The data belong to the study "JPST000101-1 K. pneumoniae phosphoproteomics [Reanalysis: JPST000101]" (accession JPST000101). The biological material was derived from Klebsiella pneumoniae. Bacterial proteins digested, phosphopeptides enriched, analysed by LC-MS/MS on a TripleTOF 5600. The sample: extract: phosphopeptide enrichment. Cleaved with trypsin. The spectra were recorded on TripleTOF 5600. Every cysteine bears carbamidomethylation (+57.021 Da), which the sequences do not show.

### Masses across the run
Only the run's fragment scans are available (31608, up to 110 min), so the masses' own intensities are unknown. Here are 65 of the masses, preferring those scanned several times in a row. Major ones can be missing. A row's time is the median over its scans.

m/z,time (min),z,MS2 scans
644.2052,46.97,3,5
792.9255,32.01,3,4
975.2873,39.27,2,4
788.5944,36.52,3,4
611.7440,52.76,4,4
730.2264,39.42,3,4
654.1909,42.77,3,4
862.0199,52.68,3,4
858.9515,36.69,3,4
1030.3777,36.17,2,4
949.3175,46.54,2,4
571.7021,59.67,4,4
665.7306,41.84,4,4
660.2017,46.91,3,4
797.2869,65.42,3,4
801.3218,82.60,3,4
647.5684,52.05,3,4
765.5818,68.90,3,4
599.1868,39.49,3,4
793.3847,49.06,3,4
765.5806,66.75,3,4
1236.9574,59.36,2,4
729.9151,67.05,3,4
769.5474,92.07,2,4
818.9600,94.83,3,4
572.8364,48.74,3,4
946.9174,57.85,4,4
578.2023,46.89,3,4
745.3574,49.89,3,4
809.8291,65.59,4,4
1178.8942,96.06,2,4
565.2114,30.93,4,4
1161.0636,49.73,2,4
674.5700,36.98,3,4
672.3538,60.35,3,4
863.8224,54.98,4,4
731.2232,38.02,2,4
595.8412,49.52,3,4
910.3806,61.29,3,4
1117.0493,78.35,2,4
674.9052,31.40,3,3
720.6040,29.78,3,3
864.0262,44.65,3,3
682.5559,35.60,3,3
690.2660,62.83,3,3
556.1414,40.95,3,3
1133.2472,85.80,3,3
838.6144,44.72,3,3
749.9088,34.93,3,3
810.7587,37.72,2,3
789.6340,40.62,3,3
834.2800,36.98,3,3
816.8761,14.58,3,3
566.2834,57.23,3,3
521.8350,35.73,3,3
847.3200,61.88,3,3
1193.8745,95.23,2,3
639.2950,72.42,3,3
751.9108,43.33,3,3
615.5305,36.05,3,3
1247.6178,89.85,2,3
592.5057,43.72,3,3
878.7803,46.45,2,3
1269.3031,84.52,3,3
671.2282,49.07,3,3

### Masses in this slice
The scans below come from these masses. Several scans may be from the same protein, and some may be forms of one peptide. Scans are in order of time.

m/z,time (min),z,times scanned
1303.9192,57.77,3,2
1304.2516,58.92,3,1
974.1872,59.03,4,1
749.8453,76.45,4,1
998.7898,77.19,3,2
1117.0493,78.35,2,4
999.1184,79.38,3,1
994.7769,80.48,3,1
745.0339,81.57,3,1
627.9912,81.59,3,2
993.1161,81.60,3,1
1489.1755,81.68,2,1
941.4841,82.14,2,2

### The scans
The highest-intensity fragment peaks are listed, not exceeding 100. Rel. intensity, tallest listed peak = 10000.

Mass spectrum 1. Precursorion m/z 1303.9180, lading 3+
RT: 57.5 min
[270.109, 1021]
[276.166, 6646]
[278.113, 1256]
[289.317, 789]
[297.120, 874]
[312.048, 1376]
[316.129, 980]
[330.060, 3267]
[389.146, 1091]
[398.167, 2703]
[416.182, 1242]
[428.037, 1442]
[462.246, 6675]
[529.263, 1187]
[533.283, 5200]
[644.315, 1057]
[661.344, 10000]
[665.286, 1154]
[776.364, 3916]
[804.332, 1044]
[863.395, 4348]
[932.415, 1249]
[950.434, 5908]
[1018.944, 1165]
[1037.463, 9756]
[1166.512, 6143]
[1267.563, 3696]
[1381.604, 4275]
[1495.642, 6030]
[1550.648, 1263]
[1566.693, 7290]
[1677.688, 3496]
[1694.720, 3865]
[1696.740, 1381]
Candidates:
  GETQINDM(ox)LTGYGQWEYNVQANNTESSSDQAWTR [good]
From: a variant or close relative of Porin OmpC (FME62_07965, A0AAW9UTY2)
Assigned peaks:
270.109 b3-H2O
276.166 y2
278.113 internal YN
316.129 internal WE
398.167 b4-H2O
416.182 b4
462.246 y3
529.263 b5
533.283 y4
644.315 y5-NH3
661.344 y5
776.364 y6
863.395 y7
932.415 y8-H2O
950.434 y8
1037.463 y9
1166.512 y10
1267.563 y11
1381.604 y12
1495.642 y13
1566.693 y14
1677.688 y15-NH3
1694.720 y15

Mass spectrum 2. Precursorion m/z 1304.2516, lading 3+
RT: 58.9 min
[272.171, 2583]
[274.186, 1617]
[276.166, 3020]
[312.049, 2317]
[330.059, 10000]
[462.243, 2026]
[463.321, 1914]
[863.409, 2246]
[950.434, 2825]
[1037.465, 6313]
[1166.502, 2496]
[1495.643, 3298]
Candidates:
  GETQINDM(ox)LTGYGQWEYNVQANNTESSSDQAWTR via the M+1 peak [tentative]
From: a variant or close relative of Porin OmpC (FME62_07965, A0AAW9UTY2), if the peptide is right
Assigned peaks:
276.166 y2
462.243 y3
863.409 y7
950.434 y8
1037.465 y9
1166.502 y10
1495.643 y13

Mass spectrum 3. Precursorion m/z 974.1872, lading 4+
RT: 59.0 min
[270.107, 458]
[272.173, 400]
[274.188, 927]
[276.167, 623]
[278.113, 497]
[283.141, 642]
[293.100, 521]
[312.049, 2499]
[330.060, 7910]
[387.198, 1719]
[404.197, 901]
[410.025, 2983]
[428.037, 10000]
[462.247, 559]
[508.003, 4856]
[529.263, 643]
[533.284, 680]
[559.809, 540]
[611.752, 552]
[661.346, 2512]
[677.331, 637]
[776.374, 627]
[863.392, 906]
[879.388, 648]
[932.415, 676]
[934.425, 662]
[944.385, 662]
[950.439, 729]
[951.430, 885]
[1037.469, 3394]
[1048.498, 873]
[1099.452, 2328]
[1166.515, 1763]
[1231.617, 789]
Against scan 1, the neutral mass is about 16.01 Da lighter. Shared peaks include scan 1's y3, y4, y5, y6, y7, y8, y9 and y10.
Candidates:
  GETQINDMLTGYGQWEYNVQANNTESSSDQAWTR [good]
From: a variant or close relative of Porin OmpC (FME62_07965, A0AAW9UTY2)
Assigned peaks:
270.107 b3-H2O
276.167 y2
278.113 internal GYG
462.247 y3
529.263 b5
533.284 y4
661.346 y5
776.374 y6
863.392 y7
932.415 y8-H2O
950.439 y8
1037.469 y9
1166.515 y10

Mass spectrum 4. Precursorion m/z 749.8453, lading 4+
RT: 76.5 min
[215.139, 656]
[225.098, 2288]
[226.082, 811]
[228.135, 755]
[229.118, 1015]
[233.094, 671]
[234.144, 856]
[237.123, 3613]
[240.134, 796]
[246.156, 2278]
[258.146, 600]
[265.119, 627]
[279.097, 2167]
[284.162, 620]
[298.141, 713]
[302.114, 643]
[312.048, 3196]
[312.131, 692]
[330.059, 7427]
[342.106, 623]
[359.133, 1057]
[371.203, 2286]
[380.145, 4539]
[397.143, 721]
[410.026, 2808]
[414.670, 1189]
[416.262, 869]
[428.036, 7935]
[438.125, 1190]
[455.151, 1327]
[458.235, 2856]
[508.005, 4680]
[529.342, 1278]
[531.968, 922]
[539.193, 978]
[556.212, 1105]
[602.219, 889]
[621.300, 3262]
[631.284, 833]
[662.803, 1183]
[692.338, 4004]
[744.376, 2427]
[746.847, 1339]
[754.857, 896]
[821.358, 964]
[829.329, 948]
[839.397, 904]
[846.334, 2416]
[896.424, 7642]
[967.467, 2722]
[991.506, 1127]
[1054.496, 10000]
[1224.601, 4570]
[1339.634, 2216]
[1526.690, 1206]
Candidates:
  QNGDGFGTSLTYDIWDGISAGFAYSHSK via the M+2 peak [good]
From: Porin OmpC (FME62_07965, A0AAW9UTY2)
Assigned peaks:
215.139 internal LT
225.098 b2-H2O
226.082 b2-NH3
229.118 internal DI
234.144 y2
237.123 internal TY-CO
240.134 internal GIS-H2O
258.146 internal GIS
265.119 internal TY
279.097 internal YD
302.114 internal WD
312.131 internal SHS
359.133 internal WDG
371.203 y3
380.145 internal TYD
397.143 b4-H2O
455.151 b5-NH3
458.235 y4
602.219 b6-NH3
621.300 y5
692.338 y6
839.397 y7
846.334 b9-H2O
896.424 y8
967.467 y9
1054.496 y10
1224.601 y12
1339.634 y13

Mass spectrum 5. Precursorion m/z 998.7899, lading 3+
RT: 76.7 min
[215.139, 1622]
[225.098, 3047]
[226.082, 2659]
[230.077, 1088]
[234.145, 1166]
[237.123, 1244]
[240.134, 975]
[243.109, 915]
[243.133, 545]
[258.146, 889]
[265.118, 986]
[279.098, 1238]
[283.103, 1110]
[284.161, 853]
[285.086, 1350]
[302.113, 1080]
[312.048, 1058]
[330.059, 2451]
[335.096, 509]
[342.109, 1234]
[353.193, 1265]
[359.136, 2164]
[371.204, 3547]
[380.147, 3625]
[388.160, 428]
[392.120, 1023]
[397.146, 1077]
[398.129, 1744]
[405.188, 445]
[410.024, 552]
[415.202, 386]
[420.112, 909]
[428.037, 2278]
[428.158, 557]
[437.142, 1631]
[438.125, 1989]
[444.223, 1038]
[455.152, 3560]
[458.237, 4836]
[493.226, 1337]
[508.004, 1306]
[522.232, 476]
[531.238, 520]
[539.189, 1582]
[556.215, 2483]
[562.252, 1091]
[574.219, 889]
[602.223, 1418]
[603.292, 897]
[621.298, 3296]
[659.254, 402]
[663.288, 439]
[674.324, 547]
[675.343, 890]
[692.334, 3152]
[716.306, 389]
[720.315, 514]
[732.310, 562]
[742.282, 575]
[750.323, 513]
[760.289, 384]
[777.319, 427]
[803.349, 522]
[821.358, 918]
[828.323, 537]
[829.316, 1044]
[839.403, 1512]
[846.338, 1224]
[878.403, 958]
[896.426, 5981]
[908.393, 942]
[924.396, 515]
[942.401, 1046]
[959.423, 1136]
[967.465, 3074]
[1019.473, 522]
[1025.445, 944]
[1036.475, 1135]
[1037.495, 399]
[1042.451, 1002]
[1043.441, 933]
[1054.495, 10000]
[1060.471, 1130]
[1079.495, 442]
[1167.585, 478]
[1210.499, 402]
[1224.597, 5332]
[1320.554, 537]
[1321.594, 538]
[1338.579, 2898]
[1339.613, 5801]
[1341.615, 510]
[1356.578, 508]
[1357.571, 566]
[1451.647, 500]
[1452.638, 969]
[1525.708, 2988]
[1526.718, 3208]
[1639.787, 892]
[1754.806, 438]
Candidates:
  QNGDGFGTSLTYDIWDGISAGFAYSHSK [firm]
From: Porin OmpC (FME62_07965, A0AAW9UTY2)
Assigned peaks:
215.139 internal LT
225.098 b2-H2O
226.082 b2-NH3
230.077 internal GDG
234.145 y2
237.123 internal TY-CO
240.134 internal GIS-H2O
243.109 b2
258.146 internal GIS
265.118 internal TY
279.098 internal YD
283.103 b3-NH3
302.113 internal WD
353.193 y3-H2O
359.136 internal WDG
371.204 y3
380.147 internal TYD
388.160 internal YSH
397.146 b4-H2O
398.129 b4-NH3
455.152 b5-NH3
458.237 y4
493.226 internal LTYD
602.223 b6-NH3
603.292 y5-H2O
621.298 y5
674.324 y6-H2O
692.334 y6
760.289 b8-NH3
777.319 b8
839.403 y7
846.338 b9-H2O
896.426 y8
959.423 b10-H2O
967.465 y9
1036.475 y10-H2O
1054.495 y10
1060.471 b11-H2O
1167.585 y11
1224.597 y12
1339.613 y13
1356.578 b13
1357.571 b13 M+1
1451.647 b14-H2O
1452.638 b14-NH3
1525.708 y14
1526.718 y14 M+1

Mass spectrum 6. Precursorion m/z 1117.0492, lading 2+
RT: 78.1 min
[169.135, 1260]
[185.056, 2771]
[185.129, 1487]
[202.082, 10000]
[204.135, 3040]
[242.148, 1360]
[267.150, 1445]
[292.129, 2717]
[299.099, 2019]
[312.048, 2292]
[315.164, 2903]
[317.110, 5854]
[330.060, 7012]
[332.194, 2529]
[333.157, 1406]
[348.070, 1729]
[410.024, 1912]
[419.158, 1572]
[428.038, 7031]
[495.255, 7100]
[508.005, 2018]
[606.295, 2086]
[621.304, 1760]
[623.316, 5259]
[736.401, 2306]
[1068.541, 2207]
Candidates:
  NSDFFGLVDGLNFALQYQGK [good]
From: Porin OmpC (FME62_07965, A0AAW9UTY2)
Assigned peaks:
185.056 b2-NH3
185.129 internal AL
202.082 b2
204.135 y2
242.148 internal LQ
292.129 internal QY
299.099 b3-H2O
315.164 y3-NH3
317.110 b3
332.194 y3
333.157 internal NFA
495.255 y4
606.295 y5-NH3
623.316 y5
736.401 y6
1068.541 y9

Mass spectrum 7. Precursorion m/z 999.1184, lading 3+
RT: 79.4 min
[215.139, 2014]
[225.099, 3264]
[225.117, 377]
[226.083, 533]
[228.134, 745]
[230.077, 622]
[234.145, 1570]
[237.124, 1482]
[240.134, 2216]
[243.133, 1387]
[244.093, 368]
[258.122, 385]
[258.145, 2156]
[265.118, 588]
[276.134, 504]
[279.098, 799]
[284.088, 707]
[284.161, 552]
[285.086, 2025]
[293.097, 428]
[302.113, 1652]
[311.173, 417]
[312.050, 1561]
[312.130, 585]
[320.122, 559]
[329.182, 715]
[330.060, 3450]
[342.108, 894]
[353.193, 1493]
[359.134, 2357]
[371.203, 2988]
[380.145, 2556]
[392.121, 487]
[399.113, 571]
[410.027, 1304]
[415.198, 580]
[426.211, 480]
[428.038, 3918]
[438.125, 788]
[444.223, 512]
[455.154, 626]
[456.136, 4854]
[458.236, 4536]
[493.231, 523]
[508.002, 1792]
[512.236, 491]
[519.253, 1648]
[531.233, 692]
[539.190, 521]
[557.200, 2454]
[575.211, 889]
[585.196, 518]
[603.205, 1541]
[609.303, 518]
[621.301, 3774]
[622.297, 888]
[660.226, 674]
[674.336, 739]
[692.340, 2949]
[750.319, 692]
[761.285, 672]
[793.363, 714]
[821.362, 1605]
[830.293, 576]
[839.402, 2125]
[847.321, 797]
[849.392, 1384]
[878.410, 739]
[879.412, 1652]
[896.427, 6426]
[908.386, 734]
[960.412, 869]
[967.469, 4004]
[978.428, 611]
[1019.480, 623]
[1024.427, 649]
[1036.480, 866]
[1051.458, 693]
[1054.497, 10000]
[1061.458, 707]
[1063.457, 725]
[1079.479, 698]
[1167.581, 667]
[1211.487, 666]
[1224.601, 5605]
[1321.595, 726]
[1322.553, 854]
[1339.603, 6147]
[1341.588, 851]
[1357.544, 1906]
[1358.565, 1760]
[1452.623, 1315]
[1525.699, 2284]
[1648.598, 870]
Relative to scan 5, the neutral mass is about 0.99 Da heavier. Shared peaks include that scan's y7, y8, y9, y10, y11, y12, y13 and y14. Moved by the same mass: scan 5's b2 to 244.093, b13 to 1357.544.
Candidates:
  QN(deam)GDGFGTSLTYDIWDGISAGFAYSHSK [firm]
From: Porin OmpC (FME62_07965, A0AAW9UTY2)
Assigned peaks:
215.139 internal LT
225.099 internal SH
226.083 b2-H2O
230.077 internal GDG
234.145 y2
237.124 internal TY-CO
240.134 internal GIS-H2O
244.093 b2
258.145 internal GIS
265.118 internal TY
276.134 internal AGF
279.098 internal YD
284.088 b3-NH3
302.113 internal WD
312.130 internal SHS
320.122 internal DGF
329.182 internal GISA
353.193 y3-H2O
359.134 internal WDG
371.203 y3
380.145 internal TYD
399.113 b4-NH3
415.198 internal DIW
455.154 b5-H2O
456.136 b5-NH3
458.236 y4
493.231 internal LTYD
603.205 b6-NH3
621.301 y5
660.226 b7-NH3
674.336 y6-H2O
692.340 y6
761.285 b8-NH3
839.402 y7
847.321 b9-H2O
878.410 y8-H2O
879.412 y8-NH3
896.427 y8
960.412 b10-H2O
967.469 y9
978.428 b10
1036.480 y10-H2O
1054.497 y10
1061.458 b11-H2O
1079.479 b11
1167.581 y11
1224.601 y12
1321.595 y13-H2O
1339.603 y13
1357.544 b13
1452.623 b14-H2O
1525.699 y14

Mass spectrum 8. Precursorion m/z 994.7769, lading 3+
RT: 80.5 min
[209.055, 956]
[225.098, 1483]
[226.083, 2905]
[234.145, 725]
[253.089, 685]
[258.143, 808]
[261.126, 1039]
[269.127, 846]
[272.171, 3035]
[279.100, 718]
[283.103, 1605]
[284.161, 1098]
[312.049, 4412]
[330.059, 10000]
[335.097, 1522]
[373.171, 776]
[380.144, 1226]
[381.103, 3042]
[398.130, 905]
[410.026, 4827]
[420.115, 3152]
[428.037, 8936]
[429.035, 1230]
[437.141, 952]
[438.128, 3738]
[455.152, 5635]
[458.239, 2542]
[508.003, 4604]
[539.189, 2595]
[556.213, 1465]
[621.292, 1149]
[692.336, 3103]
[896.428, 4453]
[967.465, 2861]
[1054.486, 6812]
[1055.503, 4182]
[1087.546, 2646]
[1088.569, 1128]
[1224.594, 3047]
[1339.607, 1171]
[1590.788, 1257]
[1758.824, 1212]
Candidates:
  QN(deam)GDGFGTSVTYDIWDGISAGFAYSHSK via the M+1 peak [speculative]
  Q(deam)NGDGFGTSVTYDIWDGISAGFAYSHSK via the M+1 peak [speculative]
  QNGDGFGTSVTYDIWDGISAGFAYSHSK via the M+2 peak [speculative]
The extra dalton could be deamidation or an isotope peak.
From: a variant or close relative of Porin OmpC (FME62_07965, A0AAW9UTY2)
Assigned peaks for the leading candidate:
226.083 b2-H2O
234.145 y2
258.143 internal GIS
283.103 b3-H2O
373.171 internal DGIS
380.144 internal TYD
398.130 b4-H2O
455.152 b5-H2O
458.239 y4
621.292 y5
692.336 y6
896.428 y8
967.465 y9
1054.486 y10
1224.594 y12
1339.607 y13

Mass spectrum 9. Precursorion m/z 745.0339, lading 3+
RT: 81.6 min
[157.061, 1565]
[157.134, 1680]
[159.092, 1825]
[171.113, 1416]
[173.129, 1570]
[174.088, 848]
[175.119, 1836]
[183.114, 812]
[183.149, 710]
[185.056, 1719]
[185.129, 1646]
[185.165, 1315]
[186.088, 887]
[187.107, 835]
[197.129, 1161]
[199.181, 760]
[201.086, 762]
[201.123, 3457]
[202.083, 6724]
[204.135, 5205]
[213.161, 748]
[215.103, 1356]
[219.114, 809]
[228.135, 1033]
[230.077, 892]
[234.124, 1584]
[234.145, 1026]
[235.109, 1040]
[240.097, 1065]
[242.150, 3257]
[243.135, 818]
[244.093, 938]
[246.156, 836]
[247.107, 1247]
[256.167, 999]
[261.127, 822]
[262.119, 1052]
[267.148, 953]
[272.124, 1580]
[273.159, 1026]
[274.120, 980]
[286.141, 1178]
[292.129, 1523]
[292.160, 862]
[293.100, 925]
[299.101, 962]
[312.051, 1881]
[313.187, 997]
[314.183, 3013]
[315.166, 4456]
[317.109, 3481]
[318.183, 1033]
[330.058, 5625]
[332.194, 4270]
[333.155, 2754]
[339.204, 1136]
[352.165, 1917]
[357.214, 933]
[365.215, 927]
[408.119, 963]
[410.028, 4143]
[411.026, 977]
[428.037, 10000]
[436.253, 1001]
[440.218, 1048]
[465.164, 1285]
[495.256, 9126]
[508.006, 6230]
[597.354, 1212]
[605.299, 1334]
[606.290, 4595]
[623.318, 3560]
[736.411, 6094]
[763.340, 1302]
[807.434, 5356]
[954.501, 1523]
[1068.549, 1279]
The same neutral mass as scan 6, at another charge, but 3 min later. The peaks in common include that scan's b2, b3, y2, y3, y4, y5 and y9.
Candidates:
  NSDFFGLVDGLNFALQYQGK [firm]
From: Porin OmpC (FME62_07965, A0AAW9UTY2)
Assigned peaks:
174.088 a2
185.056 b2-NH3
187.107 y2-NH3
202.083 b2
204.135 y2
272.124 internal VDG
286.141 internal DGL
299.101 b3-H2O
313.187 internal ALQ
314.183 y3-H2O
315.166 y3-NH3
317.109 b3
318.183 internal FGL
332.194 y3
333.155 internal NFA
352.165 internal FFG
495.256 y4
606.290 y5-NH3
623.318 y5
763.340 b7-H2O
807.434 y7
954.501 y8
1068.549 y9

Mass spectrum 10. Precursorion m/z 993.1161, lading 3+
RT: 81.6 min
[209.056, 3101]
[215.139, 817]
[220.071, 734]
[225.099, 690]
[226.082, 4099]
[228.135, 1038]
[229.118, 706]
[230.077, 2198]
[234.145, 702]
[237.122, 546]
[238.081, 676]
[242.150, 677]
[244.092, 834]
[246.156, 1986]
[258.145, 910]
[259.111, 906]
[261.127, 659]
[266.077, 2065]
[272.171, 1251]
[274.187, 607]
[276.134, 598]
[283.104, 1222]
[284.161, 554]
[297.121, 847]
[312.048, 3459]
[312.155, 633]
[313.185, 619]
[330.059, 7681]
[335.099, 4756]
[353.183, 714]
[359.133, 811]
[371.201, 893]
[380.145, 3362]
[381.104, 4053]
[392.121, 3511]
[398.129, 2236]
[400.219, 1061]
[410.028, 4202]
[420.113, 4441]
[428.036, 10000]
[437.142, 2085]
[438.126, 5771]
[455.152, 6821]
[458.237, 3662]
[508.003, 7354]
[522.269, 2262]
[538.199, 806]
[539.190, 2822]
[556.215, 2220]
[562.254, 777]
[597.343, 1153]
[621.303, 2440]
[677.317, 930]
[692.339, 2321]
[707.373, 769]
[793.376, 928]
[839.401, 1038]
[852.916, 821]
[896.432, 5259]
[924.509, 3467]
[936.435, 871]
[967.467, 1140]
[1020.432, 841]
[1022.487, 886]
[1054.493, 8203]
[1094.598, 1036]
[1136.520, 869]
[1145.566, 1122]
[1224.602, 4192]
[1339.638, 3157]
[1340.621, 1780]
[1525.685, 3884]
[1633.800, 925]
Against scan 5, this peptide measures about 17.02 Da lighter. The peaks in common include that scan's y6, y7, y8, y9, y10, y12, y13 and y14. Moved by the same mass: scan 5's b2 to 226.082.
Candidates:
  (pyro)-QNGDGFGTSLTYDIWDGISAGFAYSHSK [firm]
From: Porin OmpC (FME62_07965, A0AAW9UTY2)
Assigned peaks:
209.056 b2-NH3
215.139 internal LT
225.099 internal SH
226.082 b2
229.118 internal DI
230.077 internal GDG
234.145 y2
258.145 internal GIS
266.077 b3-NH3
276.134 internal AGF
283.104 b3
359.133 internal WDG
371.201 y3
380.145 internal TYD
381.104 b4-NH3
398.129 b4
437.142 b5-H2O
438.126 b5-NH3
455.152 b5
458.237 y4
621.303 y5
692.339 y6
839.401 y7
896.432 y8
967.467 y9
1054.493 y10
1224.602 y12
1339.638 y13
1525.685 y14

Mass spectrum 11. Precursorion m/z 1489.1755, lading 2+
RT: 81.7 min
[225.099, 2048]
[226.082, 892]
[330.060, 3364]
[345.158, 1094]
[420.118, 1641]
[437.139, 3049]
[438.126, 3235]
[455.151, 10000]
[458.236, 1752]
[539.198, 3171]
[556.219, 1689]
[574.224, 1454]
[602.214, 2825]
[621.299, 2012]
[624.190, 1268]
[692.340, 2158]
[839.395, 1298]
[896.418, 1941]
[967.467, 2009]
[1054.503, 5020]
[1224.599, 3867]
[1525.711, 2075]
Same neutral mass as scan 10, in a different charge state and at about the same time. Shared peaks include scan 10's y5, y6, y7, y8, y9, y10, y12 and y14.
Candidates:
  (pyro)-QNGDGFGTSLTYDIWDGISAGFAYSHSK [good]
From: Porin OmpC (FME62_07965, A0AAW9UTY2)
Assigned peaks:
225.099 internal SH
226.082 b2
437.139 b5-H2O
438.126 b5-NH3
455.151 b5
458.236 y4
574.224 a6
602.214 b6
621.299 y5
692.340 y6
839.395 y7
896.418 y8
967.467 y9
1054.503 y10
1224.599 y12
1525.711 y14

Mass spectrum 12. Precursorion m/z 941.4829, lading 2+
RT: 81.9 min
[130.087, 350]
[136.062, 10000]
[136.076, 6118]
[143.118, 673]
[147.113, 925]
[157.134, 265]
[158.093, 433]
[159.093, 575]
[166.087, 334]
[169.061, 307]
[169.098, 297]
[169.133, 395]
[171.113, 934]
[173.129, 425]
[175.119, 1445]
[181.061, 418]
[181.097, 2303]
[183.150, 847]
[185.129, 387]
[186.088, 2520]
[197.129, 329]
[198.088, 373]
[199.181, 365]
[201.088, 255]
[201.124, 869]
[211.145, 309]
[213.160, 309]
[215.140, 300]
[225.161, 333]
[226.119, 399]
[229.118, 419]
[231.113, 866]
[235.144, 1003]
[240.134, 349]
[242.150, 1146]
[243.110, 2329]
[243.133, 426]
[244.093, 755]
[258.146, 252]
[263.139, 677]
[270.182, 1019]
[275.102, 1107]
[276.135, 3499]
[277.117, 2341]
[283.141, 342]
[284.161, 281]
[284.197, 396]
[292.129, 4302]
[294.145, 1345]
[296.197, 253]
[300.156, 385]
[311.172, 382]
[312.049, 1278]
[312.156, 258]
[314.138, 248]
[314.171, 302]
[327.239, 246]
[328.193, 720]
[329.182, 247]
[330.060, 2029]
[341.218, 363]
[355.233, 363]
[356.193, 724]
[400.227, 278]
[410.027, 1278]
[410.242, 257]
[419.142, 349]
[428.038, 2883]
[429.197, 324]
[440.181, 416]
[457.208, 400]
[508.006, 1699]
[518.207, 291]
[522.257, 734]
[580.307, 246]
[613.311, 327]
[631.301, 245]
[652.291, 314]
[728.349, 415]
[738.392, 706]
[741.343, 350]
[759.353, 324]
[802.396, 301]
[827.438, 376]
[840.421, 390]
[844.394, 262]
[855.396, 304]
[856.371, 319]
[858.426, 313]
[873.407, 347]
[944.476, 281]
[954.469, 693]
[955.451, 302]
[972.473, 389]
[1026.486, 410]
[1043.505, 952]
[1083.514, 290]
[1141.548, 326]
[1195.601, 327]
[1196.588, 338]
Candidates:
  NAGISTDDVVALGLVYQF [firm]
From: Porin OmpC (FME62_07965, A0AAW9UTY2)
Assigned peaks:
136.076 Y immonium
158.093 a2
166.087 y1
169.061 b2-NH3
186.088 b2
240.134 internal GIS-H2O
242.150 internal AGI
243.110 b3
258.146 internal GIS
270.182 internal VVA
276.135 y2-H2O
277.117 y2-NH3
284.197 internal VAL
294.145 y2
314.171 internal DVV
329.182 internal AGIS
341.218 internal VALG
355.233 internal ALGL
356.193 b4
419.142 internal STDD
429.197 internal DDVV
440.181 y3-NH3
457.208 y3
855.396 b9-H2O
856.371 b9-NH3
873.407 b9
944.476 a10
955.451 b10-NH3
972.473 b10
1026.486 b11-NH3
1043.505 b11
1195.601 b13-H2O
1196.588 b13-NH3

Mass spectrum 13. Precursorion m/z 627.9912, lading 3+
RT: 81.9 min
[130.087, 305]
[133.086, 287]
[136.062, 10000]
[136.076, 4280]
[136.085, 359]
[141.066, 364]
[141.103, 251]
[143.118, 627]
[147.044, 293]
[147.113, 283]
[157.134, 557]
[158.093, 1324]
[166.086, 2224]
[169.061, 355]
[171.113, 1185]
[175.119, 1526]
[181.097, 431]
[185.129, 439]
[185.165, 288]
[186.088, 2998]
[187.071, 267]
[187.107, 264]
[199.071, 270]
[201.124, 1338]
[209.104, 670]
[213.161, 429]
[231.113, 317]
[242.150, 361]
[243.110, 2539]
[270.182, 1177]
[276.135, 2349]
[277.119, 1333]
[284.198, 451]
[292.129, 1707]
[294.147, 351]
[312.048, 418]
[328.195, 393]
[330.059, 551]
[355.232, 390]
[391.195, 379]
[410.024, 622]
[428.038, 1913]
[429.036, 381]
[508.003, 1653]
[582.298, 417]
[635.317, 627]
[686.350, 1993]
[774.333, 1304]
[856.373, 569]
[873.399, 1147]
The same neutral mass as scan 12, at another charge and at about the same time. The peaks in common include that scan's b2, b3, b9, y1 and y2.
Candidates:
  NAGISTDDVVALGLVYQF [good]
From: Porin OmpC (FME62_07965, A0AAW9UTY2)
Assigned peaks:
136.076 Y immonium
158.093 a2
166.086 y1
169.061 b2-NH3
186.088 b2
242.150 internal AGI
243.110 b3
270.182 internal VVA
276.135 y2-H2O
277.119 y2-NH3
284.198 internal VAL
294.147 y2
355.232 internal ALGL
774.333 b8
856.373 b9-NH3
873.399 b9

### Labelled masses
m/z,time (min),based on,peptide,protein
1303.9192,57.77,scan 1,GETQINDM(ox)LTGYGQWEYNVQANNTESSSDQAWTR,a variant or close relative of Porin OmpC (A0AAW9UTY2)
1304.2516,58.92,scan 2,GETQINDM(ox)LTGYGQWEYNVQANNTESSSDQAWTR via the M+1 peak (only a guess),"a variant or close relative of Porin OmpC (A0AAW9UTY2), if the peptide is right"
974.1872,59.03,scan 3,GETQINDMLTGYGQWEYNVQANNTESSSDQAWTR,a variant or close relative of Porin OmpC (A0AAW9UTY2)
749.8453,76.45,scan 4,QNGDGFGTSLTYDIWDGISAGFAYSHSK via the M+2 peak,Porin OmpC (A0AAW9UTY2)
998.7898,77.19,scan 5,QNGDGFGTSLTYDIWDGISAGFAYSHSK,Porin OmpC (A0AAW9UTY2)
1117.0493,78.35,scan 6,NSDFFGLVDGLNFALQYQGK,Porin OmpC (A0AAW9UTY2)
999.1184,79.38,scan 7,QN(deam)GDGFGTSLTYDIWDGISAGFAYSHSK,Porin OmpC (A0AAW9UTY2)
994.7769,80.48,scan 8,QN(deam)GDGFGTSVTYDIWDGISAGFAYSHSK via the M+1 peak (uncertain),a variant or close relative of Porin OmpC (A0AAW9UTY2)
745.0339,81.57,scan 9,NSDFFGLVDGLNFALQYQGK,Porin OmpC (A0AAW9UTY2)
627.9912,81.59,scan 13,NAGISTDDVVALGLVYQF,Porin OmpC (A0AAW9UTY2)
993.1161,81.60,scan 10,(pyro)-QNGDGFGTSLTYDIWDGISAGFAYSHSK,Porin OmpC (A0AAW9UTY2)
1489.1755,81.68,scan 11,(pyro)-QNGDGFGTSLTYDIWDGISAGFAYSHSK,Porin OmpC (A0AAW9UTY2)
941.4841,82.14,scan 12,NAGISTDDVVALGLVYQF,Porin OmpC (A0AAW9UTY2)

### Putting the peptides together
- Scans 1, 3, 4, 5, 6, 7, 8, 9, 10, 11, 12 and 13: 5 peptides of Porin OmpC (FME62_07965, A0AAW9UTY2) or of its close relatives. Scan 2 may belong here too.